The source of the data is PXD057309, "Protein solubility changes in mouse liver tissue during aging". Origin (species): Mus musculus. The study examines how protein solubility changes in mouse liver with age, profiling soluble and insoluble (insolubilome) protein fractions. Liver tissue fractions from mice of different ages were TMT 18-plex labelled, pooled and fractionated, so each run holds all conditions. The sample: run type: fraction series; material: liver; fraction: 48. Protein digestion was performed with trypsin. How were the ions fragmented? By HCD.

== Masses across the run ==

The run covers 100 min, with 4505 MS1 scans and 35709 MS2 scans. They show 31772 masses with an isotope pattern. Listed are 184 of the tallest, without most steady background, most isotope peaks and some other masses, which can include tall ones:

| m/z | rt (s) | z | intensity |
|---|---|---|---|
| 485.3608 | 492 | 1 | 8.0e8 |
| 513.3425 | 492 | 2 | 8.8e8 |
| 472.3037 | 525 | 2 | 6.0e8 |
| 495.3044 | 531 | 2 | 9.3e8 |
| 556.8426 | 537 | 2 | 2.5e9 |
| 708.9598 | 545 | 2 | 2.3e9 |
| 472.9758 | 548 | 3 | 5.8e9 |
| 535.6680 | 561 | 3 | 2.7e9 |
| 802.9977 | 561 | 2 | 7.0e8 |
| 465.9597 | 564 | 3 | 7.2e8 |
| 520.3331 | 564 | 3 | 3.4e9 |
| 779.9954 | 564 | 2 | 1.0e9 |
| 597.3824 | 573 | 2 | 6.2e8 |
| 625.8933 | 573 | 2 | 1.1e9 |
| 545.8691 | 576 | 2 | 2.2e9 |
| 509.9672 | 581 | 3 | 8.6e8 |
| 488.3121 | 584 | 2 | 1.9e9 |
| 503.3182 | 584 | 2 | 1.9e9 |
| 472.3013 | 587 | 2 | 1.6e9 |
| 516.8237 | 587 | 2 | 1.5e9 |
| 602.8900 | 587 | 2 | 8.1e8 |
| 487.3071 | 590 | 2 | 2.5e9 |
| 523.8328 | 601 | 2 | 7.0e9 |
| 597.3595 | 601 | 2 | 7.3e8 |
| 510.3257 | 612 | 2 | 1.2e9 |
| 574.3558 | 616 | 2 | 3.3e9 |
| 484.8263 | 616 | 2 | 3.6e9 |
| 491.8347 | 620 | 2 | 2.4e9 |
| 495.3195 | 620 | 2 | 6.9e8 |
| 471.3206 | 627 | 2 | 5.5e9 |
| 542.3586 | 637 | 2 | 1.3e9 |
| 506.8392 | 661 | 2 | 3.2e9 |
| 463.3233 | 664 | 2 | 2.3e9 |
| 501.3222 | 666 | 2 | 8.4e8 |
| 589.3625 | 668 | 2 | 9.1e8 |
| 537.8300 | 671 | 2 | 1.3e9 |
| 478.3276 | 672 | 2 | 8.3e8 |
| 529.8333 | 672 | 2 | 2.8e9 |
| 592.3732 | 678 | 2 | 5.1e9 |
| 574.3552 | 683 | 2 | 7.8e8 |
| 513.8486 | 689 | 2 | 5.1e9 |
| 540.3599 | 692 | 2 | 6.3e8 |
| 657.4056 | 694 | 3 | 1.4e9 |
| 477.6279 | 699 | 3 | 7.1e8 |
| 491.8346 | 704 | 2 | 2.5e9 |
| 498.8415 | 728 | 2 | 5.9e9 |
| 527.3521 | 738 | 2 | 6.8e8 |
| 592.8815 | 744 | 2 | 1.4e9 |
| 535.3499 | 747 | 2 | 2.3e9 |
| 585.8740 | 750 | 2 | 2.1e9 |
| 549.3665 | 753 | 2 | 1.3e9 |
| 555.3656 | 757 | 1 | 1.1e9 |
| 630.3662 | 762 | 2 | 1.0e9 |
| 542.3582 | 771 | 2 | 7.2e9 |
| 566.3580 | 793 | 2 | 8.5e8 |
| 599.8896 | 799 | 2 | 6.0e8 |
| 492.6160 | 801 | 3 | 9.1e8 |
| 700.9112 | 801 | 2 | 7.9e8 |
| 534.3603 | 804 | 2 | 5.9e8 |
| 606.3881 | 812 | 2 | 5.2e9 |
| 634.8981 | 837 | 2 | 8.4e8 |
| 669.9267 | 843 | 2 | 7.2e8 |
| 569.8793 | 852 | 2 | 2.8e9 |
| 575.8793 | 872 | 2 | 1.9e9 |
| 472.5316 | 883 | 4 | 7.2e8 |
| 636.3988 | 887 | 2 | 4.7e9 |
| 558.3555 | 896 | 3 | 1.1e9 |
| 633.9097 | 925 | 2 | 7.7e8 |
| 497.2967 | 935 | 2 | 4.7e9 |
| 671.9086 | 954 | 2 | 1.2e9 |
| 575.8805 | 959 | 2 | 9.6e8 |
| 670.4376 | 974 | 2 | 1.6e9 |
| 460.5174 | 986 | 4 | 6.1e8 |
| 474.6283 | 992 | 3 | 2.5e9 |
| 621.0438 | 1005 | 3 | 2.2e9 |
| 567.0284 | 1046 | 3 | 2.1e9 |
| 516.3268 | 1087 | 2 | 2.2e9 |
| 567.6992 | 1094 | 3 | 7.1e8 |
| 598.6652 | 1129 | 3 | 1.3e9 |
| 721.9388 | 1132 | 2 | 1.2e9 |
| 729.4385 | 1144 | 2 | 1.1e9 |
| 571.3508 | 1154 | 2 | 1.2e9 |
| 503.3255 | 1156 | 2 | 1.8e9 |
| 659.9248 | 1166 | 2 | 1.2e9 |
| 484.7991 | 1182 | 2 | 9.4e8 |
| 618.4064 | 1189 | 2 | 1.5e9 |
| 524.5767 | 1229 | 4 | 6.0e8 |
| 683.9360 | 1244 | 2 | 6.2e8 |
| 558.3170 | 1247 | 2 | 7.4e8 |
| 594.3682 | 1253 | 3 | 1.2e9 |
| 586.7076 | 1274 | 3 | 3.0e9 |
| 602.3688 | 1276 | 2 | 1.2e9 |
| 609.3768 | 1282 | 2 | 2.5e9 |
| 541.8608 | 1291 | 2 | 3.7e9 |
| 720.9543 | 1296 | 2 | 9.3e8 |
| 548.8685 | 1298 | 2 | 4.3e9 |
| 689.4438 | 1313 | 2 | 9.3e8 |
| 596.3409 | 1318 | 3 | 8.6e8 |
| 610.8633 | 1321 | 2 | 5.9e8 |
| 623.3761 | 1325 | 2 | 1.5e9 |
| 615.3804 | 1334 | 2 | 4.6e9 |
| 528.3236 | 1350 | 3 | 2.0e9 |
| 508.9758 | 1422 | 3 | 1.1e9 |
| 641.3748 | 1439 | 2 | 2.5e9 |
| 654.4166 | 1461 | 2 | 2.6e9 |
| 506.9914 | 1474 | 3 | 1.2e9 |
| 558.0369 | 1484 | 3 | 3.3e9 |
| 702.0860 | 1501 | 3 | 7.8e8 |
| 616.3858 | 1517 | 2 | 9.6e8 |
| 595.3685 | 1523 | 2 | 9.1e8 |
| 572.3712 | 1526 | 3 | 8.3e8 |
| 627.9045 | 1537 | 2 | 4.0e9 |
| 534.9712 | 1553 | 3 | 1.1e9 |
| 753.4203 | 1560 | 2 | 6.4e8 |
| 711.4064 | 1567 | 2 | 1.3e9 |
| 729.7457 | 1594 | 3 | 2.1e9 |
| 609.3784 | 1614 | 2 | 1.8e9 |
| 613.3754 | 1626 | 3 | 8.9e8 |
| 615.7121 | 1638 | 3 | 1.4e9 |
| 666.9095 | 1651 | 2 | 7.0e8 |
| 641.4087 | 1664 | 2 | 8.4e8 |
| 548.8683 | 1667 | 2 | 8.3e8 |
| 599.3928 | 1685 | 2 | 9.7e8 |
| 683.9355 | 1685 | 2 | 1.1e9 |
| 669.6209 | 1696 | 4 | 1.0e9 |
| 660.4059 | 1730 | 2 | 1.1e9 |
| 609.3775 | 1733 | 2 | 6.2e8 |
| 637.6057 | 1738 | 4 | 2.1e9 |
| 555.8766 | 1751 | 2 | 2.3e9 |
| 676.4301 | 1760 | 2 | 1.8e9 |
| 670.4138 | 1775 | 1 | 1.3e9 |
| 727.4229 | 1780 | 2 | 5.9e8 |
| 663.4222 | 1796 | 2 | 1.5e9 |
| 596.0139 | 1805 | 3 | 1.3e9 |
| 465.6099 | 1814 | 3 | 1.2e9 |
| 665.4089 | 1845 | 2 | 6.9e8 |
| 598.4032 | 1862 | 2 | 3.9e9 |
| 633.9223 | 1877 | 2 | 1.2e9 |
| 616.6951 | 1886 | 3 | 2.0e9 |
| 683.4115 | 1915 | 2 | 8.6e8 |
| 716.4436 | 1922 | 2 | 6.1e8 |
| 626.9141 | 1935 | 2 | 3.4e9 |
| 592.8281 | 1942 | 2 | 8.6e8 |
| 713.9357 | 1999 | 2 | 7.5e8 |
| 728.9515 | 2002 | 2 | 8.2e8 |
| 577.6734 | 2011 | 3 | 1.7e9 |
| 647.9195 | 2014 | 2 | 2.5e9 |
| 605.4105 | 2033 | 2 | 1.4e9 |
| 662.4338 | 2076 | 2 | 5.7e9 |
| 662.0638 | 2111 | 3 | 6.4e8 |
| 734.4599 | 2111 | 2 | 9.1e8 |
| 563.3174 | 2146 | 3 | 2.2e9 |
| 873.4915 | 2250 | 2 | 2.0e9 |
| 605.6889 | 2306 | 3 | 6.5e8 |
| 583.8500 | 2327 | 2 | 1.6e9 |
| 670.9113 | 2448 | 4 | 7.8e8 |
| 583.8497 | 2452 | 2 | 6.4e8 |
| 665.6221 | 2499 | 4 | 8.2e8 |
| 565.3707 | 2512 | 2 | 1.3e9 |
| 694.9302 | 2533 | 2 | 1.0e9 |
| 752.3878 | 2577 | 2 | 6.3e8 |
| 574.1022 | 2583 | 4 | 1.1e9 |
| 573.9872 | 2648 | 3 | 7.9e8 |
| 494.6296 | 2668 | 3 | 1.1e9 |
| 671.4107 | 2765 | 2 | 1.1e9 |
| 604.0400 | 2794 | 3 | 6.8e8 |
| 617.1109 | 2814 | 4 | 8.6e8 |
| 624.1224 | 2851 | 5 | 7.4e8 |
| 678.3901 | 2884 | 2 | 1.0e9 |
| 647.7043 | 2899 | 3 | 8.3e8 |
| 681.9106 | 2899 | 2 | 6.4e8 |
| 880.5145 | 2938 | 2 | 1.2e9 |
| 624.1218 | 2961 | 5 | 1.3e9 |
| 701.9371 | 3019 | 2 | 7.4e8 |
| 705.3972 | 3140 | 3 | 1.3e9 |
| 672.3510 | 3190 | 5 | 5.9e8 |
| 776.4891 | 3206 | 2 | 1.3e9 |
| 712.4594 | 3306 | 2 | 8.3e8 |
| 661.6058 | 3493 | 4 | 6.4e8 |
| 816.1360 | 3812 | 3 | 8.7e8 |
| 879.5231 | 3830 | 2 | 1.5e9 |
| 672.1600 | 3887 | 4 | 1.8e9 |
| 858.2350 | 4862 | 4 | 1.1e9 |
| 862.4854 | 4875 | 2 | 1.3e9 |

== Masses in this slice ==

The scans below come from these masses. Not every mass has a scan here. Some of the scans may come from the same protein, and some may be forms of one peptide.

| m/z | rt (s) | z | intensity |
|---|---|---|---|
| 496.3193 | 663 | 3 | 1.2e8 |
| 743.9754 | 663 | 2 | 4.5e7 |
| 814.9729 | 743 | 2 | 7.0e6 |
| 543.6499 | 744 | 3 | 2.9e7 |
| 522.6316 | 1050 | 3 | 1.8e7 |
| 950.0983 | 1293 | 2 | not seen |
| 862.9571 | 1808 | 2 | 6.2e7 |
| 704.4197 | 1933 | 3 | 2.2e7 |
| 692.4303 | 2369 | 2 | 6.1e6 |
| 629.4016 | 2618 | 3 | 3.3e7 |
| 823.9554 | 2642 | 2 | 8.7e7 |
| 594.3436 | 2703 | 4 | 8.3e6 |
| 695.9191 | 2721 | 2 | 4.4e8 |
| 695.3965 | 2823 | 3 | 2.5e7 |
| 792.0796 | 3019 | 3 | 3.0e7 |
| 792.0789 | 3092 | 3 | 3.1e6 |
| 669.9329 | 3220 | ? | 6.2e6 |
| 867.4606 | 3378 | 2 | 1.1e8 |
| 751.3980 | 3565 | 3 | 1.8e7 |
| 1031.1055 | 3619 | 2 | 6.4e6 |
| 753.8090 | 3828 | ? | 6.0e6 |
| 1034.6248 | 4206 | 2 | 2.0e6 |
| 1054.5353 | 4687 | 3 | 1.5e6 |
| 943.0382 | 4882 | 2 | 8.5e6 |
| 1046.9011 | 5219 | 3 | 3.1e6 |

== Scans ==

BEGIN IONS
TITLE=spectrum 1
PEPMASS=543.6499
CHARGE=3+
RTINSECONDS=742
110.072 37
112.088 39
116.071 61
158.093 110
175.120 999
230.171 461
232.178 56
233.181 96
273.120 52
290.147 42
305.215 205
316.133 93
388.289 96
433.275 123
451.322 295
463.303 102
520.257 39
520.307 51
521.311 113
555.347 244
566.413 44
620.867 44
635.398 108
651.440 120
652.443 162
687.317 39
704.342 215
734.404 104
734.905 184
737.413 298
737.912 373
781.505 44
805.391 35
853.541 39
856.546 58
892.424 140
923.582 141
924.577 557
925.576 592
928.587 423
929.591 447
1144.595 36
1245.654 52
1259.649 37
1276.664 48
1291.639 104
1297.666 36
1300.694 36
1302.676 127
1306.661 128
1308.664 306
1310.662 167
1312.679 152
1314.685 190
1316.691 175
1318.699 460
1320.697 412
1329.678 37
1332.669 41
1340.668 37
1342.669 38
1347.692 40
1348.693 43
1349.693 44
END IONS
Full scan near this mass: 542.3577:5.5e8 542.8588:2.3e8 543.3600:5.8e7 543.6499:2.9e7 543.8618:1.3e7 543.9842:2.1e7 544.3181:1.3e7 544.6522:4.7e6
Assignment: [+304.2071]-K[+304.2071]STPSMVDR [almost certain]
Protein: Tetratricopeptide repeat protein 39C (Ttc39c, Q8VE09)
Assigned peaks:
* 112.088 = immonium R-NH3
* 158.093 = y1-NH3
* 175.120 = y1
* 273.120 = y2-NH3
* 290.147 = y2
* 305.215 = cleaved tag
* 316.133 = internal-PSM
* 463.303 = b3^2
* 520.257 = y4
* 555.347 = b5^2
* 620.867 = b6^2
* 687.317 = y6-NH3
* 704.342 = y6
* 805.391 = y7
* 892.424 = y8

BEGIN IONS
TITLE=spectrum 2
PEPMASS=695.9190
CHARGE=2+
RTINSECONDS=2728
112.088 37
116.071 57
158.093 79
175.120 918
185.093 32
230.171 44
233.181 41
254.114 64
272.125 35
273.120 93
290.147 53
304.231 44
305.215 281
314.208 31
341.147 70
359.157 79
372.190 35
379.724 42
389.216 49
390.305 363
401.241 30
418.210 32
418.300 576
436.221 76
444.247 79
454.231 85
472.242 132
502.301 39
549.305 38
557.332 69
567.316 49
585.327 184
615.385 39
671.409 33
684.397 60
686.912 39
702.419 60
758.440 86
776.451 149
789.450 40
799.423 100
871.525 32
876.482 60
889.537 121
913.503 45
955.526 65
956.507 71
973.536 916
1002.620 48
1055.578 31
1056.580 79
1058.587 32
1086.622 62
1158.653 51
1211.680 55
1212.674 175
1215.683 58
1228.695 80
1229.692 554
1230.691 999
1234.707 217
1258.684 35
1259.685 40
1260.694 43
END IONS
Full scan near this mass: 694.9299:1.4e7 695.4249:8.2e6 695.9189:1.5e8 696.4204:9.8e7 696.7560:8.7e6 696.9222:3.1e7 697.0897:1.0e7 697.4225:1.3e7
Assignment: [+304.2071]-LPSSSLLVDR [almost certain]
Protein: Starch-binding domain-containing protein 1 (Stbd1, Q8C7E7)
Assigned peaks:
* 112.088 = immonium R-NH3
* 158.093 = y1-NH3
* 175.120 = y1
* 185.093 = internal-PS
* 254.114 = internal-PSS-H2O
* 272.125 = internal-PSS
* 273.120 = y2-NH3
* 290.147 = y2
* 305.215 = cleaved tag
* 314.208 = internal-SLL
* 359.157 = internal-PSSS
* 372.190 = y3-NH3
* 389.216 = y3
* 390.305 = a1
* 401.241 = internal-SSLL
* 418.300 = b1
* 472.242 = internal-PSSSL
* 502.301 = y4
* 585.327 = internal-PSSSLL
* 615.385 = y5
* 671.409 = b4-H2O
* 686.912 = parent-H2O^2
* 702.419 = y6
* 758.440 = b5-H2O
* 776.451 = b5
* 789.450 = y7
* 871.525 = b6-H2O
* 876.482 = y8
* 889.537 = b6
* 955.526 = y9-H2O
* 956.507 = y9-NH3
* 973.536 = y9
* 1002.620 = b7

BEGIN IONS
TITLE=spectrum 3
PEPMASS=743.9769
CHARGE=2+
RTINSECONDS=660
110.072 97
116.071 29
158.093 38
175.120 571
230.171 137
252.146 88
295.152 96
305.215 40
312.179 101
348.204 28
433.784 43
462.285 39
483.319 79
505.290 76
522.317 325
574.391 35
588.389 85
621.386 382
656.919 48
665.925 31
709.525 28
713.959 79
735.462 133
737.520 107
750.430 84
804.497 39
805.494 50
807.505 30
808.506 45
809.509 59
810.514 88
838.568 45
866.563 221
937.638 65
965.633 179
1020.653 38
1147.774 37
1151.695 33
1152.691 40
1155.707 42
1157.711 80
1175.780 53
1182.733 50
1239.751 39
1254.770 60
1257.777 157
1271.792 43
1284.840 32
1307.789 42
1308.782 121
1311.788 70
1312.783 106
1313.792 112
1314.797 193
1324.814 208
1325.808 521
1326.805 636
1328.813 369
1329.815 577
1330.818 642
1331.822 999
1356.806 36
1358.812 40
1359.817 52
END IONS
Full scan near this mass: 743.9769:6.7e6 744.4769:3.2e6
Assignment: [+304.2071]-K[+304.2071]EVPIHR [almost certain]
Protein: Staphylococcal nuclease domain-containing protein 1 (Snd1, Q78PY7)
Assigned peaks:
* 110.072 = immonium H
* 158.093 = y1-NH3
* 175.120 = y1
* 295.152 = y2-NH3
* 305.215 = cleaved tag
* 312.179 = y2
* 348.204 = internal-PIH
* 505.290 = y4-NH3
* 522.317 = y4
* 588.389 = b5^2
* 621.386 = y5
* 656.919 = b6^2
* 709.525 = a1
* 735.462 = parent-NH3^2
* 737.520 = b1
* 750.430 = y6
* 838.568 = a2
* 866.563 = b2
* 937.638 = a3
* 965.633 = b3
* 1147.774 = a5
* 1175.780 = b5

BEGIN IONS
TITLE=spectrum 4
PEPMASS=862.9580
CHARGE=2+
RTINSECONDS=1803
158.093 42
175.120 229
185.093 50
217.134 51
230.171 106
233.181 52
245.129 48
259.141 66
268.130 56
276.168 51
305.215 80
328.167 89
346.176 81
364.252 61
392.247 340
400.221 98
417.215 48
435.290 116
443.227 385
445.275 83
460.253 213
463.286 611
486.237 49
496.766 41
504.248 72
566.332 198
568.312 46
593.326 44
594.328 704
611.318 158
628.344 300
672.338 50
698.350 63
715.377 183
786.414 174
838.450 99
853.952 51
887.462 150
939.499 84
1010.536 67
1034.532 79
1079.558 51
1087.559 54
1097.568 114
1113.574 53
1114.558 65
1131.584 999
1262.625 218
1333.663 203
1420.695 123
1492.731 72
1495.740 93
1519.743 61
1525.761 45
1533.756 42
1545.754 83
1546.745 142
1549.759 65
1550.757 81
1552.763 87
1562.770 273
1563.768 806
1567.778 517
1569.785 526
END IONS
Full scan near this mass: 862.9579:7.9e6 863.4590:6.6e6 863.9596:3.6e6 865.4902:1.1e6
Assignment: [+304.2071]-SAMPFTASPAPSTR [almost certain]
Protein: PDZ and LIM domain protein 1 (Pdlim1, O70400)
Assigned peaks:
* 158.093 = y1-NH3
* 175.120 = y1
* 185.093 = internal-SP
* 217.134 = internal-PF-CO
* 245.129 = internal-PF
* 259.141 = y2-NH3
* 276.168 = y2
* 305.215 = cleaved tag
* 346.176 = y3-NH3
* 364.252 = a1
* 392.247 = b1
* 417.215 = internal-PFTA
* 435.290 = a2
* 443.227 = y4-NH3
* 445.275 = b2-H2O
* 460.253 = y4
* 463.286 = b2
* 504.248 = internal-PFTAS
* 566.332 = a3
* 594.328 = b3
* 611.318 = y6-NH3
* 628.344 = y6
* 698.350 = y7-NH3
* 715.377 = y7
* 786.414 = y8
* 838.450 = b5
* 853.952 = parent-H2O^2
* 887.462 = y9
* 939.499 = b6
* 1010.536 = b7
* 1034.532 = y10
* 1079.558 = b8-H2O
* 1097.568 = b8
* 1113.574 = y11-H2O
* 1114.558 = y11-NH3
* 1131.584 = y11
* 1262.625 = y12
* 1333.663 = y13

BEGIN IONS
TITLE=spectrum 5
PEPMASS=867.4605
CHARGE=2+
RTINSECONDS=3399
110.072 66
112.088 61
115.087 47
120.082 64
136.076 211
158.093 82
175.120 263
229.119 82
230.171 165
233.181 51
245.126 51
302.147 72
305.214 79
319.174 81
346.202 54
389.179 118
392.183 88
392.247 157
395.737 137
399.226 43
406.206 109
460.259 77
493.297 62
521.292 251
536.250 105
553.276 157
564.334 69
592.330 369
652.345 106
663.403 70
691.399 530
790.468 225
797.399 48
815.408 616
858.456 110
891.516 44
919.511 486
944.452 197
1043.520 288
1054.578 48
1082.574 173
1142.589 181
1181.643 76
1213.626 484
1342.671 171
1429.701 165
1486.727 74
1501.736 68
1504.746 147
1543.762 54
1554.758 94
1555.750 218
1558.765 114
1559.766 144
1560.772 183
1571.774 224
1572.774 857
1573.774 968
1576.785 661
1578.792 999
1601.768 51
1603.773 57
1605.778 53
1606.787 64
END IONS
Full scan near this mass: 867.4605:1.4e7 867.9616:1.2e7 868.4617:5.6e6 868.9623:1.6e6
Assignment: [+304.2071]-SEAVVEYVFSGSR [almost certain]
Protein: Staphylococcal nuclease domain-containing protein 1 (Snd1, Q78PY7)
Assigned peaks:
* 112.088 = immonium R-NH3
* 120.082 = immonium F
* 136.076 = immonium Y
* 158.093 = y1-NH3
* 175.120 = y1
* 229.119 = internal-VE
* 245.126 = y2-NH3
* 302.147 = y3-NH3
* 305.214 = cleaved tag
* 319.174 = y3
* 389.179 = y4-NH3
* 392.183 = internal-VEY
* 392.247 = b1
* 399.226 = internal-EAVV
* 406.206 = y4
* 493.297 = a2
* 521.292 = b2
* 536.250 = y5-NH3
* 553.276 = y5
* 564.334 = a3
* 592.330 = b3
* 652.345 = y6
* 663.403 = a4
* 691.399 = b4
* 790.468 = b5
* 797.399 = y7-H2O
* 815.408 = y7
* 858.456 = parent-H2O^2
* 891.516 = a6
* 919.511 = b6
* 944.452 = y8
* 1043.520 = y9
* 1054.578 = a7
* 1082.574 = b7
* 1142.589 = y10
* 1181.643 = b8
* 1213.626 = y11
* 1342.671 = y12

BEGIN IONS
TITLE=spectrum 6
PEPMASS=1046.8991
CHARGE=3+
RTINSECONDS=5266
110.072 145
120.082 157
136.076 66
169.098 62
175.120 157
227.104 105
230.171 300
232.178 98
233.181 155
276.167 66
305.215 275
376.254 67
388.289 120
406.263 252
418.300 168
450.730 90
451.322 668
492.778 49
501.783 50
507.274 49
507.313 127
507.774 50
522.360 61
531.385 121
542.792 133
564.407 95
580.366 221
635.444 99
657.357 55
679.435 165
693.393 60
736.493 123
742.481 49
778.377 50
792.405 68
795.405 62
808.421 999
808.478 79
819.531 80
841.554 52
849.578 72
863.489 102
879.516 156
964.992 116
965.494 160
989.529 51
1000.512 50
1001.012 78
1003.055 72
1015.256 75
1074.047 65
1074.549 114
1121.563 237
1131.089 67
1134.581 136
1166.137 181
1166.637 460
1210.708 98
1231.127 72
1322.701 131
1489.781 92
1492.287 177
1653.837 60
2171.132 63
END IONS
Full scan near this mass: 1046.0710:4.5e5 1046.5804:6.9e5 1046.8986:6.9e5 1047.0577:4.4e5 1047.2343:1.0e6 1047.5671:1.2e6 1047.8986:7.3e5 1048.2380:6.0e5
Assignment: [+304.2071]-TTWDPTQPPRDLTDAFLAEVEK[+304.2071] [almost certain]
Protein: Cytochrome P450 (Cyp2d22, Q9JKY7)
Assigned peaks:
* 120.082 = immonium F
* 305.215 = cleaved tag
* 406.263 = b1
* 451.322 = y1
* 507.313 = b2
* 580.366 = y2
* 679.435 = y3
* 693.393 = b3
* 808.421 = b4
* 808.478 = y4
* 879.516 = y5
* 964.992 = b14^2
* 965.494 = b14^2 M+1
* 1000.512 = b15^2
* 1001.012 = b15^2 M+1
* 1003.055 = y15^2
* 1074.047 = b16^2
* 1074.549 = b16^2 M+1
* 1134.581 = b7
* 1166.137 = y18^2
* 1166.637 = y18^2 M+1
* 1210.708 = y8

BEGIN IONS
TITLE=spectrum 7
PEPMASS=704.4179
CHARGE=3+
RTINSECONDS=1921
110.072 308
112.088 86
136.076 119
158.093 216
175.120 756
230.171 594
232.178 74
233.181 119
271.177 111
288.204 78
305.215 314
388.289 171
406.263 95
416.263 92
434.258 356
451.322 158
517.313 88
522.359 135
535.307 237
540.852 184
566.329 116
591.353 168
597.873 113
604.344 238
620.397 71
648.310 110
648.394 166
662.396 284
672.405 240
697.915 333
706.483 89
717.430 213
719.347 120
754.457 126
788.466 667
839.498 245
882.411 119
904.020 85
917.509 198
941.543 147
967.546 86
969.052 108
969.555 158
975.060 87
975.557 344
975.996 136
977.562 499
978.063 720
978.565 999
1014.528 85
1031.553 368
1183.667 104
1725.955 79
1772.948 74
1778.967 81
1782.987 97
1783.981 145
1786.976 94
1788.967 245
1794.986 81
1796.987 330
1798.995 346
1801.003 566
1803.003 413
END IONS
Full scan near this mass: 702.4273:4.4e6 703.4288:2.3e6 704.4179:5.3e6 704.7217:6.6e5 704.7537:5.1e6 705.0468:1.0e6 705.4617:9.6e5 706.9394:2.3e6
Assignment: [+304.2071]-ETLK[+304.2071]NEALSTQLR [almost certain]
Protein: Glutamine--tRNA ligase (Qars1, Q8BML9)
Assigned peaks:
* 112.088 = immonium R-NH3
* 158.093 = y1-NH3
* 175.120 = y1
* 271.177 = y2-NH3
* 288.204 = y2
* 305.215 = cleaved tag
* 406.263 = a1
* 416.263 = y3
* 434.258 = b1
* 517.313 = y4
* 535.307 = b2
* 540.852 = b4^2
* 597.873 = b5^2
* 604.344 = y5
* 620.397 = a3
* 648.394 = b3
* 662.396 = b6^2
* 697.915 = b7^2
* 717.430 = y6
* 754.457 = b8^2
* 788.466 = y7
* 839.498 = y12^2
* 904.020 = b11-NH3^2
* 917.509 = y8
* 1014.528 = y9-NH3
* 1031.553 = y9

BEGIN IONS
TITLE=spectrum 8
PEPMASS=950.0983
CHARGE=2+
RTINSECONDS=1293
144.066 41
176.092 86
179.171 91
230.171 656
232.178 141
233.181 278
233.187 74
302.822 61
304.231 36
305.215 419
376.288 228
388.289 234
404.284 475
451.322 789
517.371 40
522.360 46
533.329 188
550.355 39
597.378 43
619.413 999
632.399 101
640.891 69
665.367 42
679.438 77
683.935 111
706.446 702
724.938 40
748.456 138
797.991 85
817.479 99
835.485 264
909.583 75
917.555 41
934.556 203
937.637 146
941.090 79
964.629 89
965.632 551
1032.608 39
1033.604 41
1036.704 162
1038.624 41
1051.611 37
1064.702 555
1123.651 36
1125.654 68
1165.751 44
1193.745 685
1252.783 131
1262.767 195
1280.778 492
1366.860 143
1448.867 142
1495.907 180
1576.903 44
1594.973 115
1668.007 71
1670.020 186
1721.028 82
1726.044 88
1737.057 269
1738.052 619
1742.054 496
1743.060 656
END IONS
Assignment: [+304.2071]-VEK[+304.2071]VESPAK[+304.2071] [almost certain]
Protein: Staphylococcal nuclease domain-containing protein 1 (Snd1, Q78PY7)
Assigned peaks:
* 305.215 = cleaved tag
* 376.288 = a1
* 404.284 = b1
* 451.322 = y1
* 522.360 = y2
* 533.329 = b2
* 597.378 = b5^2
* 619.413 = y3
* 640.891 = b6^2
* 683.935 = y7^2
* 706.446 = y4
* 724.938 = b8^2
* 748.456 = y8^2
* 817.479 = y5-H2O
* 835.485 = y5
* 934.556 = y6
* 937.637 = a3
* 941.090 = parent-H2O^2
* 965.632 = b3
* 1036.704 = a4
* 1064.702 = b4
* 1165.751 = a5
* 1193.745 = b5
* 1252.783 = a6
* 1262.767 = b6-H2O
* 1280.778 = b6
* 1366.860 = y7
* 1448.867 = b8
* 1495.907 = y8

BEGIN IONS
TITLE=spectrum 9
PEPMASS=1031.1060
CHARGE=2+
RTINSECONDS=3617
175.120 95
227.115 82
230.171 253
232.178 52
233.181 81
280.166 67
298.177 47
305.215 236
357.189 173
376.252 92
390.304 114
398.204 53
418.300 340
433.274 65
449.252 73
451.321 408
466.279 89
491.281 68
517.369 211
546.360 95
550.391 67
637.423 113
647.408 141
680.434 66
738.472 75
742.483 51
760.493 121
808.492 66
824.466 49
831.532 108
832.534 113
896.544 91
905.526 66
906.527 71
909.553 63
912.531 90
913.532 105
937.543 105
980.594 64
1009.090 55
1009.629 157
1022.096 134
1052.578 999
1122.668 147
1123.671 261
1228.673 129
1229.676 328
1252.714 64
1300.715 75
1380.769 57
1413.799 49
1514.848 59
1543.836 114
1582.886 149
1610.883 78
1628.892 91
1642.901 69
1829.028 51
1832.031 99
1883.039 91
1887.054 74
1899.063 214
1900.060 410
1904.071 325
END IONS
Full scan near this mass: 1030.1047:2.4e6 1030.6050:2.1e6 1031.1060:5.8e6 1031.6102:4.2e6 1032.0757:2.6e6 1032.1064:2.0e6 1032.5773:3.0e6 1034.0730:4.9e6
Assignment: [+42.0106]-ASRPVTLGIDLGTTSVK[+304.2071] [almost certain]
Protein: Sedoheptulokinase (Shpk, Q9D5J6)
Assigned peaks:
* 280.166 = internal-PVT-H2O
* 298.177 = internal-PVT
* 305.215 = cleaved tag
* 357.189 = b3
* 451.321 = y1
* 550.391 = y2
* 637.423 = y3
* 738.472 = y4
* 824.466 = b8
* 896.544 = y6
* 909.553 = a9
* 937.543 = b9
* 1009.629 = y7
* 1022.096 = parent-H2O^2
* 1052.578 = b10
* 1582.886 = a16
* 1610.883 = b16

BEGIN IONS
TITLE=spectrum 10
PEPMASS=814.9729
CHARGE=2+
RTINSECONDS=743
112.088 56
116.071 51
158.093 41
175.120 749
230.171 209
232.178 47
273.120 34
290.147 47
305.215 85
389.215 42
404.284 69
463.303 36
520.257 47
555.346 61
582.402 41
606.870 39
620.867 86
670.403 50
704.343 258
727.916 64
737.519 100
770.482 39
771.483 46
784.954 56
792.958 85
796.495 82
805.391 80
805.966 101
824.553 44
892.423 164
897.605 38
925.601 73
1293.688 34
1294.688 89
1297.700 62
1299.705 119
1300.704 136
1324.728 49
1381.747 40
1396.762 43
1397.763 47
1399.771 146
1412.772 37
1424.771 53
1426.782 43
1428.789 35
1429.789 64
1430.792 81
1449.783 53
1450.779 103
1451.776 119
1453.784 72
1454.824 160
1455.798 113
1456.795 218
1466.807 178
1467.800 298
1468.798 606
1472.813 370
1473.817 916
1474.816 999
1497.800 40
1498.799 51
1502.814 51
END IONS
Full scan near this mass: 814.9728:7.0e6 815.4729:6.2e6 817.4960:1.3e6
Same neutral mass as scan 1, in a different charge state and at about the same time. Shared peaks include scan 1's b5^2, b6^2, y1, y2, y4, y6, y7 and y8.
Assignment: [+304.2071]-K[+304.2071]STPSMVDR [almost certain]
Protein: Tetratricopeptide repeat protein 39C (Ttc39c, Q8VE09)
Assigned peaks:
* 112.088 = immonium R-NH3
* 158.093 = y1-NH3
* 175.120 = y1
* 273.120 = y2-NH3
* 290.147 = y2
* 305.215 = cleaved tag
* 389.215 = y3
* 520.257 = y4
* 555.346 = b5^2
* 620.867 = b6^2
* 670.403 = b7^2
* 704.343 = y6
* 727.916 = b8^2
* 737.519 = b1
* 805.391 = y7
* 805.966 = parent-H2O^2
* 824.553 = b2
* 892.423 = y8
* 897.605 = a3
* 925.601 = b3
* 1454.824 = b8

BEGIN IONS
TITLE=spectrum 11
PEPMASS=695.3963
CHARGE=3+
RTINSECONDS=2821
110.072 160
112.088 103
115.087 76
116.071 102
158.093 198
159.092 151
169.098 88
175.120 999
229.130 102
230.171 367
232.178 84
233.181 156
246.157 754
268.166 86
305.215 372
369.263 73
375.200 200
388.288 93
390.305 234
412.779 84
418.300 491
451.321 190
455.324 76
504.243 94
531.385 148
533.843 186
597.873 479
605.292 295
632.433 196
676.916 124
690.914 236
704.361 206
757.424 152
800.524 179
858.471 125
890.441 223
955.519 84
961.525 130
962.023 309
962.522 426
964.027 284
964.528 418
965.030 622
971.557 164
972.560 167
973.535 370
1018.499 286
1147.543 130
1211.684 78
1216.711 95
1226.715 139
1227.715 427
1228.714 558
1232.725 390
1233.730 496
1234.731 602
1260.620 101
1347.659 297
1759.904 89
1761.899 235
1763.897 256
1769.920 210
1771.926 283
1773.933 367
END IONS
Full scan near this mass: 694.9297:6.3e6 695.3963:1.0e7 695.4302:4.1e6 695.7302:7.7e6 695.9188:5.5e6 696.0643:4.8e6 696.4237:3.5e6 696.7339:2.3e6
Assignment: [+304.2071]-K[+304.2071]SLEQWVTEEAR [almost certain]
Protein: Cytochrome P450 (Cyp2d22, Q9JKY7)
Assigned peaks:
* 112.088 = immonium R-NH3
* 158.093 = y1-NH3
* 159.092 = immonium W
* 175.120 = y1
* 229.130 = y2-NH3
* 246.157 = y2
* 305.215 = cleaved tag
* 369.263 = b1^2
* 375.200 = y3
* 412.779 = b2^2
* 504.243 = y4
* 533.843 = b4^2
* 597.873 = b5^2
* 605.292 = y5
* 690.914 = b6^2
* 704.361 = y6
* 890.441 = y7
* 1018.499 = y8
* 1147.543 = y9
* 1260.620 = y10
* 1347.659 = y11
Probably mixed in: [+304.2071]-LITPAVVSER/2 at m/z 694.93, with b2 531.385, b3 632.433, y7 757.424, b5 800.524, y8 858.471, y9 971.557

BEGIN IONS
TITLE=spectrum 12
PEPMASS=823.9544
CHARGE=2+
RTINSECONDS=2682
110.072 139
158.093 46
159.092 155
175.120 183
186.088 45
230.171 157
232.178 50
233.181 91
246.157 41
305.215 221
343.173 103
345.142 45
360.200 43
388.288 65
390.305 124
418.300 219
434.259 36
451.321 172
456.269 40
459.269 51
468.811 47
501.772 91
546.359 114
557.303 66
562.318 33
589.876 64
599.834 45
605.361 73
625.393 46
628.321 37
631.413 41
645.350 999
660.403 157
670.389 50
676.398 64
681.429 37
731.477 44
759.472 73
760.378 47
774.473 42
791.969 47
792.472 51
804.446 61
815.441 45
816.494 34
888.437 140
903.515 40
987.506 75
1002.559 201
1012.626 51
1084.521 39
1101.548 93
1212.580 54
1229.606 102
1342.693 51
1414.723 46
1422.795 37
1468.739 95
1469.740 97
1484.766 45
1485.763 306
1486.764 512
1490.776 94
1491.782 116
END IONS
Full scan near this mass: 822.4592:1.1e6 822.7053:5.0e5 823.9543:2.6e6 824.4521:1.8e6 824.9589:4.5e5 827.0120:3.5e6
Assignment: [+304.2071]-LQNVGADWVNAR [almost certain]
Protein: Starch-binding domain-containing protein 1 (Stbd1, Q8C7E7)
Assigned peaks:
* 158.093 = y1-NH3
* 159.092 = immonium W
* 175.120 = y1
* 186.088 = internal-NA
* 246.157 = y2
* 305.215 = cleaved tag
* 343.173 = y3-NH3
* 360.200 = y3
* 390.305 = a1
* 418.300 = b1
* 459.269 = y4
* 546.359 = b2
* 628.321 = y5-NH3
* 645.350 = y5
* 660.403 = b3
* 731.477 = a4
* 759.472 = b4
* 760.378 = y6
* 815.441 = parent-NH3^2
* 816.494 = b5
* 888.437 = y8
* 987.506 = y9
* 1002.559 = b7
* 1084.521 = y10-NH3
* 1101.548 = y10
* 1212.580 = y11-NH3
* 1229.606 = y11

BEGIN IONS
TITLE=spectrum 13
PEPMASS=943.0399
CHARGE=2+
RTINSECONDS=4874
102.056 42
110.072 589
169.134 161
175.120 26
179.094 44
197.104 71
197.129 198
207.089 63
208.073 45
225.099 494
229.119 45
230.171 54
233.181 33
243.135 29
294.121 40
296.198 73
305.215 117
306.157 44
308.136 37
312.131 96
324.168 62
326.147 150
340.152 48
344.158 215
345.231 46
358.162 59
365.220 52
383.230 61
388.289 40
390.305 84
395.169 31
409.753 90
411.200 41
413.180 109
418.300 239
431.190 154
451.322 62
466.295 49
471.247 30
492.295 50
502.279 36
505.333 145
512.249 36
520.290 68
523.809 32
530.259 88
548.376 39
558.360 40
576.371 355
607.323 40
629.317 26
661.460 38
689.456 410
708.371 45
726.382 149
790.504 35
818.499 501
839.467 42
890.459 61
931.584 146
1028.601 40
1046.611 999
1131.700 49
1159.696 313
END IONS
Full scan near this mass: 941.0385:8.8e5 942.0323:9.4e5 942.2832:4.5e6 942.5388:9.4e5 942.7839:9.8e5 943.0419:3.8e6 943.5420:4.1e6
Assignment: [+304.2071]-LSAIEIDIPVVSHST [almost certain]
Protein: Claudin-12 (Cldn12, Q9ET43)
Assigned peaks:
* 102.056 = y1-H2O
* 110.072 = immonium H
* 169.134 = internal-PV-CO
* 197.104 = internal-SH-CO
* 197.129 = internal-PV
* 207.089 = internal-SH-H2O
* 225.099 = internal-SH
* 229.119 = internal-ID
* 243.135 = internal-IE
* 294.121 = internal-SHS-H2O
* 296.198 = internal-PVV
* 305.215 = cleaved tag
* 306.157 = internal-VSH-H2O
* 312.131 = internal-SHS
* 324.168 = internal-VSH
* 326.147 = y3-H2O
* 340.152 = internal-EID-H2O
* 344.158 = y3
* 358.162 = internal-EID
* 383.230 = internal-PVVS
* 390.305 = a1
* 411.200 = internal-VSHS
* 413.180 = y4-H2O
* 418.300 = b1
* 431.190 = y4
* 471.247 = internal-IEID
* 505.333 = b2
* 512.249 = y5-H2O
* 520.290 = internal-PVVSH
* 530.259 = y5
* 548.376 = a3
* 558.360 = b3-H2O
* 576.371 = b3
* 607.323 = internal-PVVSHS
* 661.460 = a4
* 689.456 = b4
* 708.371 = y7-H2O
* 726.382 = y7
* 790.504 = a5
* 818.499 = b5
* 839.467 = y8
* 931.584 = b6
* 1028.601 = b7-H2O
* 1046.611 = b7
* 1131.700 = a8
* 1159.696 = b8

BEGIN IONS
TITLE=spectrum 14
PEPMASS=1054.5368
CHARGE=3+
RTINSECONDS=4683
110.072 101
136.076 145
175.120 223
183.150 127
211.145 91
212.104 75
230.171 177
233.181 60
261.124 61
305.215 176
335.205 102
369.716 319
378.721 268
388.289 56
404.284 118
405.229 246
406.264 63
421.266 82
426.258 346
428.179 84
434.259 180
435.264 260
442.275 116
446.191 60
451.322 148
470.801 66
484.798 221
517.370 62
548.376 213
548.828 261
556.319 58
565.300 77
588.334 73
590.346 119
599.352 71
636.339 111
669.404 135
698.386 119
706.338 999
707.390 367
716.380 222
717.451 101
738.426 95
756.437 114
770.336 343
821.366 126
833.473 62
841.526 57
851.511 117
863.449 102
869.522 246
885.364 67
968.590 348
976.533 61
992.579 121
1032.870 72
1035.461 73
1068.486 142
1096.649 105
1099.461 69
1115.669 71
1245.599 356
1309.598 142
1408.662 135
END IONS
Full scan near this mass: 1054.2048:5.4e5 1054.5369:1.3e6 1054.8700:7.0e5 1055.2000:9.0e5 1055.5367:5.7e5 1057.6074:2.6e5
Assignment: [+304.2071]-HGGLSLVQTTDYIYPIVDDPYM[+15.9949]MGR [about even]; else [+304.2071]-HGGLSLVQTTDYIYPIVDDPYMM[+15.9949]GR [about even]
The fragments leave the site open.
Protein: Selenide, water dikinase 1 (Sephs1, Q8BH69)
Assigned peaks under the best match:
* 110.072 = immonium H
* 136.076 = immonium Y
* 175.120 = y1
* 183.150 = internal-PI-CO
* 211.145 = internal-PI
* 261.124 = internal-YP
* 305.215 = cleaved tag
* 335.205 = b4^2
* 369.716 = b5-H2O^2
* 378.721 = b5^2
* 426.258 = b6-H2O^2
* 435.264 = b6^2
* 442.275 = b1
* 446.191 = internal-QTTD
* 484.798 = b7^2
* 548.828 = b8^2
* 556.319 = b3
* 590.346 = b9-H2O^2
* 599.352 = b9^2
* 669.404 = b4
* 698.386 = b11-H2O^2
* 706.338 = y6-CH4SO
* 707.390 = b11^2
* 738.426 = b5-H2O
* 756.437 = b5
* 770.336 = y6
* 821.366 = y7-CH4SO
* 841.526 = a6
* 851.511 = b6-H2O
* 869.522 = b6
* 885.364 = y7
* 968.590 = b7
* 1035.461 = y9-CH4SO
* 1096.649 = b8
* 1099.461 = y9
* 1245.599 = y11-CH4SO
* 1309.598 = y11
* 1408.662 = y12-CH4SO

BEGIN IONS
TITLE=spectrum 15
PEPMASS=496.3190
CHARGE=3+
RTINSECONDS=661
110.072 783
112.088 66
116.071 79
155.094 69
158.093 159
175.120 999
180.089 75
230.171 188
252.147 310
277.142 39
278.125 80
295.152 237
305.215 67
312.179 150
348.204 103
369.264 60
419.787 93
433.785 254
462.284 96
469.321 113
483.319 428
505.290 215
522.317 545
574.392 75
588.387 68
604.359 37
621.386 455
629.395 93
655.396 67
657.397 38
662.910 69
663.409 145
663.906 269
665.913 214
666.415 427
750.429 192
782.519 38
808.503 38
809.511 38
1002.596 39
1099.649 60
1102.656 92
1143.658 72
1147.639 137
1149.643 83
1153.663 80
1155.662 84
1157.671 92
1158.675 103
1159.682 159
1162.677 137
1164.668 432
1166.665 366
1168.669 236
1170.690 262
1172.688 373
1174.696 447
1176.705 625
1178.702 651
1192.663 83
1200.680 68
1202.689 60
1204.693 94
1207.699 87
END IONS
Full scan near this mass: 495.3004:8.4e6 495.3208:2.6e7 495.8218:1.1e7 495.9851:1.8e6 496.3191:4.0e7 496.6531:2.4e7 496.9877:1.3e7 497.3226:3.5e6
The same neutral mass as scan 3, at another charge and at about the same time. Recurring here: that scan's b5^2, y1, y2, y4, y5 and y6.
Assignment: [+304.2071]-K[+304.2071]EVPIHR [almost certain]
Protein: Staphylococcal nuclease domain-containing protein 1 (Snd1, Q78PY7)
Assigned peaks:
* 110.072 = immonium H
* 112.088 = immonium R-NH3
* 158.093 = y1-NH3
* 175.120 = y1
* 295.152 = y2-NH3
* 305.215 = cleaved tag
* 312.179 = y2
* 348.204 = internal-PIH
* 369.264 = b1^2
* 433.785 = b2^2
* 483.319 = b3^2
* 505.290 = y4-NH3
* 522.317 = y4
* 588.387 = b5^2
* 604.359 = y5-NH3
* 621.386 = y5
* 750.429 = y6

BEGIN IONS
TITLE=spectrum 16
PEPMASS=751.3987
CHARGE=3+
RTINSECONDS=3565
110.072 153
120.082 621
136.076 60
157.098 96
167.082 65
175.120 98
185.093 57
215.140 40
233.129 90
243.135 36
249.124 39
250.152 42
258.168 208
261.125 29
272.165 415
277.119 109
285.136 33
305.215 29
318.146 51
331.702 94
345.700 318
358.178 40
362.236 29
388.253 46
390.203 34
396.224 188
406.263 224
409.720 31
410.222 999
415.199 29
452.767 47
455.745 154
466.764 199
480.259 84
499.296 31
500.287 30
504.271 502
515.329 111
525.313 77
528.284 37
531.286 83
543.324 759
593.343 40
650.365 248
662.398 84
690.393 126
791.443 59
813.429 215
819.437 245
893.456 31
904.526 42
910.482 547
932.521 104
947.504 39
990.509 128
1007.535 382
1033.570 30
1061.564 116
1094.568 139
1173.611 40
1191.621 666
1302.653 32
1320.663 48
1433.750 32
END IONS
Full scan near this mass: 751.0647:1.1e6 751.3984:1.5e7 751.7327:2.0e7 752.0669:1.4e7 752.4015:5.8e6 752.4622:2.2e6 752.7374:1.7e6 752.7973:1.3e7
Assignment: [+304.2071]-THFELEPSPPYGLGFTR [almost certain]
Protein: Tight junction protein ZO-3 (Tjp3, Q9QXY1)
Assigned peaks:
* 110.072 = immonium H
* 120.082 = immonium F
* 136.076 = immonium Y
* 157.098 = internal-PS-CO
* 167.082 = internal-PS-H2O
* 175.120 = y1
* 185.093 = internal-PS
* 215.140 = internal-EL-CO
* 233.129 = internal-PY-CO
* 243.135 = internal-EL
* 249.124 = internal-FT
* 261.125 = internal-PY
* 272.165 = b2^2
* 277.119 = internal-FE
* 285.136 = internal-HF
* 305.215 = cleaved tag
* 318.146 = internal-PYG
* 345.700 = b3^2
* 358.178 = internal-PPY
* 390.203 = internal-FEL
* 406.263 = b1
* 410.222 = b4^2
* 415.199 = internal-PPYG
* 455.745 = y8^2
* 466.764 = b5^2
* 480.259 = y4
* 504.271 = y9^2
* 515.329 = a2
* 525.313 = b2-H2O
* 528.284 = internal-PPYGL
* 531.286 = b6^2
* 543.324 = b2
* 593.343 = y5
* 650.365 = y6
* 662.398 = a3
* 690.393 = b3
* 791.443 = a4
* 813.429 = y7
* 819.437 = b4
* 893.456 = y8-NH3
* 904.526 = a5
* 910.482 = y8
* 932.521 = b5
* 990.509 = y9-NH3
* 1007.535 = y9
* 1033.570 = a6
* 1061.564 = b6
* 1094.568 = y10
* 1173.611 = y11-H2O
* 1191.621 = y11
* 1302.653 = y12-H2O
* 1320.663 = y12
* 1433.750 = y13

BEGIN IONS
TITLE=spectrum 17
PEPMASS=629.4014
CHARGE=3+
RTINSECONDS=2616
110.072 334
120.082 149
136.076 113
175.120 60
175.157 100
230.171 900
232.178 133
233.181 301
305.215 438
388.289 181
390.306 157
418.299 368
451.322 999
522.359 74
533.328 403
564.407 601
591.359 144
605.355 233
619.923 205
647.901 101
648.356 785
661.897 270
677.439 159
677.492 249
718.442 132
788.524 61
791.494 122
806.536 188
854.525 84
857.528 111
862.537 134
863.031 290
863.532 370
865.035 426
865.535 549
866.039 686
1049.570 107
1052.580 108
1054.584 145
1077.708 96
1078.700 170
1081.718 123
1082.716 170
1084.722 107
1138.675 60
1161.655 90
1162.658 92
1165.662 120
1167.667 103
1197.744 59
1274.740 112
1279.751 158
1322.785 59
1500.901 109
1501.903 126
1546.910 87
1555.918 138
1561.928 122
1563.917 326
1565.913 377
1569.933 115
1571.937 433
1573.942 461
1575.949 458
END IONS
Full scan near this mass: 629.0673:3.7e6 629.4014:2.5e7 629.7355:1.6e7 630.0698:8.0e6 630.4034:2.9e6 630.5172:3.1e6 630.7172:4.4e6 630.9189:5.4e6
Assignment: [+304.2071]-LDDK[+304.2071]ELLK[+304.2071] [almost certain]
Protein: Rab3 GTPase-activating protein non-catalytic subunit (Rab3gap2, Q8BMG7)
Assigned peaks:
* 305.215 = cleaved tag
* 390.306 = a1
* 418.299 = b1
* 451.322 = y1
* 533.328 = b2
* 564.407 = y2
* 605.355 = b5^2
* 619.923 = y5^2
* 648.356 = b3
* 661.897 = b6^2
* 677.439 = y6^2
* 677.492 = y3
* 718.442 = b7^2
* 788.524 = y4-H2O
* 806.536 = y4
* 1322.785 = b6

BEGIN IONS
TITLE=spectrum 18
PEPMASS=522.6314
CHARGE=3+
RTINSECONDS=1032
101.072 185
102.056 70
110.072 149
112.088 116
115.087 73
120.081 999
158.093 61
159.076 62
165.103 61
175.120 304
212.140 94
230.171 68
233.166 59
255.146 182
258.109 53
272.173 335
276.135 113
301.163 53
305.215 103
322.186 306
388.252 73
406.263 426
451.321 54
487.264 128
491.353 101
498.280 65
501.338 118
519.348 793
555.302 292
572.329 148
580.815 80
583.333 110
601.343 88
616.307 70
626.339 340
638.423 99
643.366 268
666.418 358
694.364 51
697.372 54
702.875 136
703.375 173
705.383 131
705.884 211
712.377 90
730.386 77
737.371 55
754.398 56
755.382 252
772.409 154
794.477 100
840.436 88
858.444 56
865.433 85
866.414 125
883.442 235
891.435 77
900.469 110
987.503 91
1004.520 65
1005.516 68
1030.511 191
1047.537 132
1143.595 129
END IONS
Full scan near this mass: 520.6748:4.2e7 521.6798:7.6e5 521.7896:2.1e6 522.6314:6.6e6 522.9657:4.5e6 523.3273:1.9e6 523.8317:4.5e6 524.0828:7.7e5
Assignment: [+304.2071]-TLFQEAGSRPR [almost certain]
Protein: Low-density lipoprotein receptor (Ldlr, P35951)
Assigned peaks:
* 101.072 = immonium Q
* 102.056 = immonium E
* 112.088 = immonium R-NH3
* 120.081 = immonium F
* 158.093 = y1-NH3
* 175.120 = y1
* 255.146 = y2-NH3
* 258.109 = internal-QE
* 272.173 = y2
* 276.135 = internal-FQ
* 301.163 = internal-GSR
* 305.215 = cleaved tag
* 322.186 = y6^2
* 406.263 = b1
* 491.353 = a2
* 498.280 = y4-NH3
* 501.338 = b2-H2O
* 519.348 = b2
* 555.302 = y5-NH3
* 572.329 = y5
* 580.815 = y10^2
* 626.339 = y6-NH3
* 638.423 = a3
* 643.366 = y6
* 666.418 = b3
* 754.398 = y7-H2O
* 755.382 = y7-NH3
* 772.409 = y7
* 794.477 = b4
* 883.442 = y8-NH3
* 900.469 = y8
* 1030.511 = y9-NH3
* 1047.537 = y9
* 1143.595 = y10-NH3

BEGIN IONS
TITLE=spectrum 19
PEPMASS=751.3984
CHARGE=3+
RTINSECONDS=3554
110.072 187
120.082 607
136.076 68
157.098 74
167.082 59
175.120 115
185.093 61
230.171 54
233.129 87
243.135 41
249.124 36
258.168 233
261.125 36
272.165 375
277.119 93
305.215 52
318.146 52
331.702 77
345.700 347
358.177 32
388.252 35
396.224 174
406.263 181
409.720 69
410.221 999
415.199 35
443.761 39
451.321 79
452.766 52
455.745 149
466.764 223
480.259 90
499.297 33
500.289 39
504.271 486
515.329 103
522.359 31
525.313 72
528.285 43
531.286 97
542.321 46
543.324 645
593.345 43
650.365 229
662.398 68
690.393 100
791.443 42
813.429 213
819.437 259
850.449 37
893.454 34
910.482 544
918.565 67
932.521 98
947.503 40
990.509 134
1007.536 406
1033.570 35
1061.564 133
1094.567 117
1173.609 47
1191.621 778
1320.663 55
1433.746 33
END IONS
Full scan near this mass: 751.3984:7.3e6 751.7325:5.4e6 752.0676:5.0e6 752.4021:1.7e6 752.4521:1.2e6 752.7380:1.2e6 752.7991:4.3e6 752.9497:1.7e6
The same precursor as scan 16 and at about the same time. Recurring here: scan 16's y8, y8^2, y9, y9^2, y10, y11, y12 and y13.
Assignment: [+304.2071]-THFELEPSPPYGLGFTR [almost certain]
Protein: Tight junction protein ZO-3 (Tjp3, Q9QXY1)
Assigned peaks:
* 110.072 = immonium H
* 120.082 = immonium F
* 136.076 = immonium Y
* 157.098 = internal-PS-CO
* 167.082 = internal-PS-H2O
* 175.120 = y1
* 185.093 = internal-PS
* 233.129 = internal-PY-CO
* 243.135 = internal-EL
* 249.124 = internal-FT
* 261.125 = internal-PY
* 272.165 = b2^2
* 277.119 = internal-FE
* 305.215 = cleaved tag
* 318.146 = internal-PYG
* 345.700 = b3^2
* 358.177 = internal-PPY
* 406.263 = b1
* 410.221 = b4^2
* 415.199 = internal-PPYG
* 455.745 = y8^2
* 466.764 = b5^2
* 480.259 = y4
* 504.271 = y9^2
* 515.329 = a2
* 525.313 = b2-H2O
* 528.285 = internal-PPYGL
* 531.286 = b6^2
* 543.324 = b2
* 593.345 = y5
* 650.365 = y6
* 662.398 = a3
* 690.393 = b3
* 791.443 = a4
* 813.429 = y7
* 819.437 = b4
* 893.454 = y8-NH3
* 910.482 = y8
* 932.521 = b5
* 990.509 = y9-NH3
* 1007.536 = y9
* 1033.570 = a6
* 1061.564 = b6
* 1094.567 = y10
* 1173.609 = y11-H2O
* 1191.621 = y11
* 1320.663 = y12
* 1433.746 = y13

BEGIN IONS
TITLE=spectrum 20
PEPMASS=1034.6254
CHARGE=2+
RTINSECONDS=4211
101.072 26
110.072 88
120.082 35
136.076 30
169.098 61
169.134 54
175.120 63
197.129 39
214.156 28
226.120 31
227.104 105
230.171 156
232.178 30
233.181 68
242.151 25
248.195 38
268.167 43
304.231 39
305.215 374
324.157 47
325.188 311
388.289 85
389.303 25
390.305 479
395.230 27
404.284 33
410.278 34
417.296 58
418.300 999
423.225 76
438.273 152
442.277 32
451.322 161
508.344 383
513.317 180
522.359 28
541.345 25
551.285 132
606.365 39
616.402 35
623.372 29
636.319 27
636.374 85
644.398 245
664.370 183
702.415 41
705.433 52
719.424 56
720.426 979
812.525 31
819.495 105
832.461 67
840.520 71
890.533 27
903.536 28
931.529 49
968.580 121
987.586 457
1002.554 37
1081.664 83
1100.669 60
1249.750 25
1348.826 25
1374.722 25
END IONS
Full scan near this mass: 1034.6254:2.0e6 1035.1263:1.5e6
Assignment: [+304.2071]-IPEPVQLPAVPDGK[+304.2071] [almost certain]
Protein: ABI gene family member 3 (Abi3, Q8BYZ1)
Assigned peaks:
* 101.072 = immonium Q
* 169.098 = internal-PA
* 169.134 = internal-PV-CO
* 197.129 = internal-PV
* 214.156 = internal-QL-CO
* 227.104 = internal-PE
* 242.151 = internal-QL
* 268.167 = internal-PAV
* 305.215 = cleaved tag
* 324.157 = internal-PEP
* 325.188 = internal-PVQ
* 390.305 = a1
* 418.300 = b1
* 423.225 = internal-PEPV
* 438.273 = internal-PVQL
* 451.322 = y1
* 508.344 = y2
* 551.285 = internal-PEPVQ
* 606.365 = internal-PVQLPA
* 616.402 = a3
* 623.372 = y3
* 644.398 = b3
* 664.370 = internal-PEPVQL
* 702.415 = y4-H2O
* 720.426 = y4
* 812.525 = a5
* 819.495 = y5
* 840.520 = b5
* 890.533 = y6
* 968.580 = b6
* 987.586 = y7
* 1081.664 = b7
* 1100.669 = y8
* 1249.750 = b9
* 1348.826 = b10

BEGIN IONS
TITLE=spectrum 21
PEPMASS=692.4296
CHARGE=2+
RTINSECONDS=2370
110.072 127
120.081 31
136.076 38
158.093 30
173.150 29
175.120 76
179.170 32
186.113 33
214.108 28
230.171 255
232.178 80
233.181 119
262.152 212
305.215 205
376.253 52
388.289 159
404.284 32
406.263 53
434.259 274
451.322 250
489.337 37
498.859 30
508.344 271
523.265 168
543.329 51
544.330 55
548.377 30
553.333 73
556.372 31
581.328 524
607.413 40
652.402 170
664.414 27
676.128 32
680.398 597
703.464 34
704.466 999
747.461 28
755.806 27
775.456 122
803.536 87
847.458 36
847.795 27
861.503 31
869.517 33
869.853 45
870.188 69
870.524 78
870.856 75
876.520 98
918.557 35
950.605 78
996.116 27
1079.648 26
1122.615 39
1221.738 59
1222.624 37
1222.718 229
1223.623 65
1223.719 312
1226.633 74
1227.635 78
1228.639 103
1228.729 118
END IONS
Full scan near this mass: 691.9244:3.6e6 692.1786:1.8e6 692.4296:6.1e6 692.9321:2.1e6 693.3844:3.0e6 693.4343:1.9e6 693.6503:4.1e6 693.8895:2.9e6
Assignment: [+304.2071]-EFVPVGK[+304.2071] [almost certain]
Protein: Starch-binding domain-containing protein 1 (Stbd1, Q8C7E7)
Assigned peaks:
* 120.081 = immonium F
* 305.215 = cleaved tag
* 406.263 = a1
* 434.259 = b1
* 451.322 = y1
* 508.344 = y2
* 553.333 = a2
* 581.328 = b2
* 607.413 = y3
* 652.402 = a3
* 680.398 = b3
* 704.466 = y4
* 803.536 = y5
* 876.520 = b5
* 950.605 = y6

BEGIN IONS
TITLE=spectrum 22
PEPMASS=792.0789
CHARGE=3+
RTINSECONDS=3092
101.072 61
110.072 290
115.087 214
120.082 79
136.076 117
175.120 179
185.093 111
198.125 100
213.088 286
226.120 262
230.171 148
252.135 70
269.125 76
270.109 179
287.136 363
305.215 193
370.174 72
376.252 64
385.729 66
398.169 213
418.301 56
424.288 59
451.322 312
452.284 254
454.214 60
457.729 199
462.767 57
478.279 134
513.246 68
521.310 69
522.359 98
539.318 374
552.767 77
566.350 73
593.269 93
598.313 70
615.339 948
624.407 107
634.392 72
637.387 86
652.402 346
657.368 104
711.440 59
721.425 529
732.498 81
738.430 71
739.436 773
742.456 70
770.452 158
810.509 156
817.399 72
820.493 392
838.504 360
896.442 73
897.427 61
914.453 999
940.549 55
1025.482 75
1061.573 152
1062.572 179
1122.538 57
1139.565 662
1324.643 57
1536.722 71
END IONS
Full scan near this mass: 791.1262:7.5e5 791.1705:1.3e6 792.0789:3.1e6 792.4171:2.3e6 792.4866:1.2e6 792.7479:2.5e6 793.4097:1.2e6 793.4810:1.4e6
Assignment: [+304.2071]-FSISVPDGQPQPSDHGVFR [almost certain]
Protein: Cytochrome P450 (Cyp2d22, Q9JKY7)
Assigned peaks:
* 101.072 = immonium Q
* 110.072 = immonium H
* 120.082 = immonium F
* 175.120 = y1
* 185.093 = internal-PS
* 198.125 = internal-QP-CO
* 213.088 = internal-PD
* 226.120 = internal-QP
* 270.109 = internal-PDG
* 305.215 = cleaved tag
* 398.169 = internal-PDGQ
* 424.288 = a1
* 452.284 = b1
* 457.729 = y8^2
* 478.279 = y4
* 513.246 = y9-NH3^2
* 521.310 = b2-H2O
* 539.318 = b2
* 593.269 = internal-PSDHGV
* 598.313 = y5-NH3
* 615.339 = y5
* 624.407 = a3
* 634.392 = b3-H2O
* 652.402 = b3
* 711.440 = a4
* 721.425 = b4-H2O
* 739.436 = b4
* 810.509 = a5
* 817.399 = y7
* 820.493 = b5-H2O
* 838.504 = b5
* 896.442 = y8-H2O
* 897.427 = y8-NH3
* 914.453 = y8
* 1025.482 = y9-NH3
* 1122.538 = y10-NH3
* 1139.565 = y10
* 1324.643 = y12
* 1536.722 = y14

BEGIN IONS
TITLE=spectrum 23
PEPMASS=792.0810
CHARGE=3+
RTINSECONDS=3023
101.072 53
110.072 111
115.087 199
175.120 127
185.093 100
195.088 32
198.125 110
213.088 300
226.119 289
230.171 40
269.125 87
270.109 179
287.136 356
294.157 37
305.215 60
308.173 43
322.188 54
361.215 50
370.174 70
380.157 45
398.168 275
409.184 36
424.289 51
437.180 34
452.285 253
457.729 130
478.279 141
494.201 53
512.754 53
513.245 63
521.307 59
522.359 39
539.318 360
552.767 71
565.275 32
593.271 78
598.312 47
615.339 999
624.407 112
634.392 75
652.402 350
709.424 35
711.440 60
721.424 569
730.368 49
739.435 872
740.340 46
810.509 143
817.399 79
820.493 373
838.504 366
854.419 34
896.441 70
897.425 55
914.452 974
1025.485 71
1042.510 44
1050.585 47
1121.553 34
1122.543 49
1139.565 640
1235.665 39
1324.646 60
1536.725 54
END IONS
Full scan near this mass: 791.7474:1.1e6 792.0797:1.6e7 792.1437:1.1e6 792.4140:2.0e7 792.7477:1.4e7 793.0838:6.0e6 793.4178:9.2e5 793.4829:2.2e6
Same precursor as scan 22. Recurring here: that scan's y4, y5, y7, y8, y8^2, y10, y12 and y14.
Assignment: [+304.2071]-FSISVPDGQPQPSDHGVFR [almost certain]
Protein: Cytochrome P450 (Cyp2d22, Q9JKY7)
Assigned peaks:
* 101.072 = immonium Q
* 110.072 = immonium H
* 175.120 = y1
* 185.093 = internal-PS
* 195.088 = internal-HG
* 198.125 = internal-QP-CO
* 213.088 = internal-PD
* 226.119 = internal-QP
* 270.109 = internal-PDG
* 294.157 = internal-HGV
* 305.215 = cleaved tag
* 308.173 = y5^2
* 322.188 = y2
* 398.168 = internal-PDGQ
* 409.184 = internal-DHGV
* 424.289 = a1
* 437.180 = internal-PSDH
* 452.285 = b1
* 457.729 = y8^2
* 478.279 = y4
* 494.201 = internal-PSDHG
* 512.754 = y9-H2O^2
* 513.245 = y9-NH3^2
* 521.307 = b2-H2O
* 539.318 = b2
* 593.271 = internal-PSDHGV
* 598.312 = y5-NH3
* 615.339 = y5
* 624.407 = a3
* 634.392 = b3-H2O
* 652.402 = b3
* 711.440 = a4
* 721.424 = b4-H2O
* 730.368 = y6
* 739.435 = b4
* 810.509 = a5
* 817.399 = y7
* 820.493 = b5-H2O
* 838.504 = b5
* 896.441 = y8-H2O
* 897.425 = y8-NH3
* 914.452 = y8
* 1025.485 = y9-NH3
* 1042.510 = y9
* 1050.585 = b7
* 1121.553 = y10-H2O
* 1122.543 = y10-NH3
* 1139.565 = y10
* 1235.665 = b9
* 1324.646 = y12
* 1536.725 = y14

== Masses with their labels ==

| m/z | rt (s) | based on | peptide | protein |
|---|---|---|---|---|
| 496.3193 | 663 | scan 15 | [+304.2071]-K[+304.2071]EVPIHR | Snd1 |
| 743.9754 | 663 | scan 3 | [+304.2071]-K[+304.2071]EVPIHR | Snd1 |
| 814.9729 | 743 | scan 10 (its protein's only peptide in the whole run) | [+304.2071]-K[+304.2071]STPSMVDR | Ttc39c (rests on one peptide) |
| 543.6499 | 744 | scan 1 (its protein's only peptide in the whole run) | [+304.2071]-K[+304.2071]STPSMVDR | Ttc39c (rests on one peptide) |
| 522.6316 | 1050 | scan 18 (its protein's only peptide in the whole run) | [+304.2071]-TLFQEAGSRPR | Ldlr (rests on one peptide) |
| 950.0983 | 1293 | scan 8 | [+304.2071]-VEK[+304.2071]VESPAK[+304.2071] | Snd1 |
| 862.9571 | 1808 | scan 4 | [+304.2071]-SAMPFTASPAPSTR | Pdlim1 |
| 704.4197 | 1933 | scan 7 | [+304.2071]-ETLK[+304.2071]NEALSTQLR | Qars1 |
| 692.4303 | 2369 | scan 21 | [+304.2071]-EFVPVGK[+304.2071] | Stbd1 |
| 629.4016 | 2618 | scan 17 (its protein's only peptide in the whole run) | [+304.2071]-LDDK[+304.2071]ELLK[+304.2071] | Rab3gap2 (rests on one peptide) |
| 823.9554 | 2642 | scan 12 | [+304.2071]-LQNVGADWVNAR | Stbd1 |
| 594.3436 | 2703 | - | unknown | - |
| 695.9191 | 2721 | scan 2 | [+304.2071]-LPSSSLLVDR | Stbd1 |
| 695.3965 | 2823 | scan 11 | [+304.2071]-K[+304.2071]SLEQWVTEEAR | Cyp2d22 |
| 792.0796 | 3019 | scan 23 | [+304.2071]-FSISVPDGQPQPSDHGVFR | Cyp2d22 |
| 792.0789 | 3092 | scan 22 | [+304.2071]-FSISVPDGQPQPSDHGVFR | Cyp2d22 |
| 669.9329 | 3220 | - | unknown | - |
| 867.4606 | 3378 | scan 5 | [+304.2071]-SEAVVEYVFSGSR | Snd1 |
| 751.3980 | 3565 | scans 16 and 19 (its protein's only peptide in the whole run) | [+304.2071]-THFELEPSPPYGLGFTR | Tjp3 (rests on one peptide) |
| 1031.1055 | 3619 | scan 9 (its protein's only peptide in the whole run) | [+42.0106]-ASRPVTLGIDLGTTSVK[+304.2071] | Shpk (rests on one peptide) |
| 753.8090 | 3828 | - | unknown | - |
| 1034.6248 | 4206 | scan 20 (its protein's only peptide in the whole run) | [+304.2071]-IPEPVQLPAVPDGK[+304.2071] | Abi3 (rests on one peptide) |
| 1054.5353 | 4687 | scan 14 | [+304.2071]-HGGLSLVQTTDYIYPIVDDPYM[+15.9949]MGR (site uncertain) | Sephs1 |
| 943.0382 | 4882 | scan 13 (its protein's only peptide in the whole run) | [+304.2071]-LSAIEIDIPVVSHST | Cldn12 (rests on one peptide) |
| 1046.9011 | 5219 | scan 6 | [+304.2071]-TTWDPTQPPRDLTDAFLAEVEK[+304.2071] | Cyp2d22 |

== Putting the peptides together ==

- Scans 2, 12 and 21: 3 peptides of Starch-binding domain-containing protein 1 (Stbd1, Q8C7E7). These scans cover residues 102-120 and 165-174 of its 338 residues.
- Scans 3, 5, 8 and 15: 3 peptides of Staphylococcal nuclease domain-containing protein 1 (Snd1, Q78PY7). These scans cover residues 497-503, 527-539 and 750-758 of its 910 residues.
- Scans 6, 11, 22 and 23: 3 peptides of Cytochrome P450 (Cyp2d22, Q9JKY7). These scans cover residues 150-161, 263-284 and 467-485 of its 500 residues.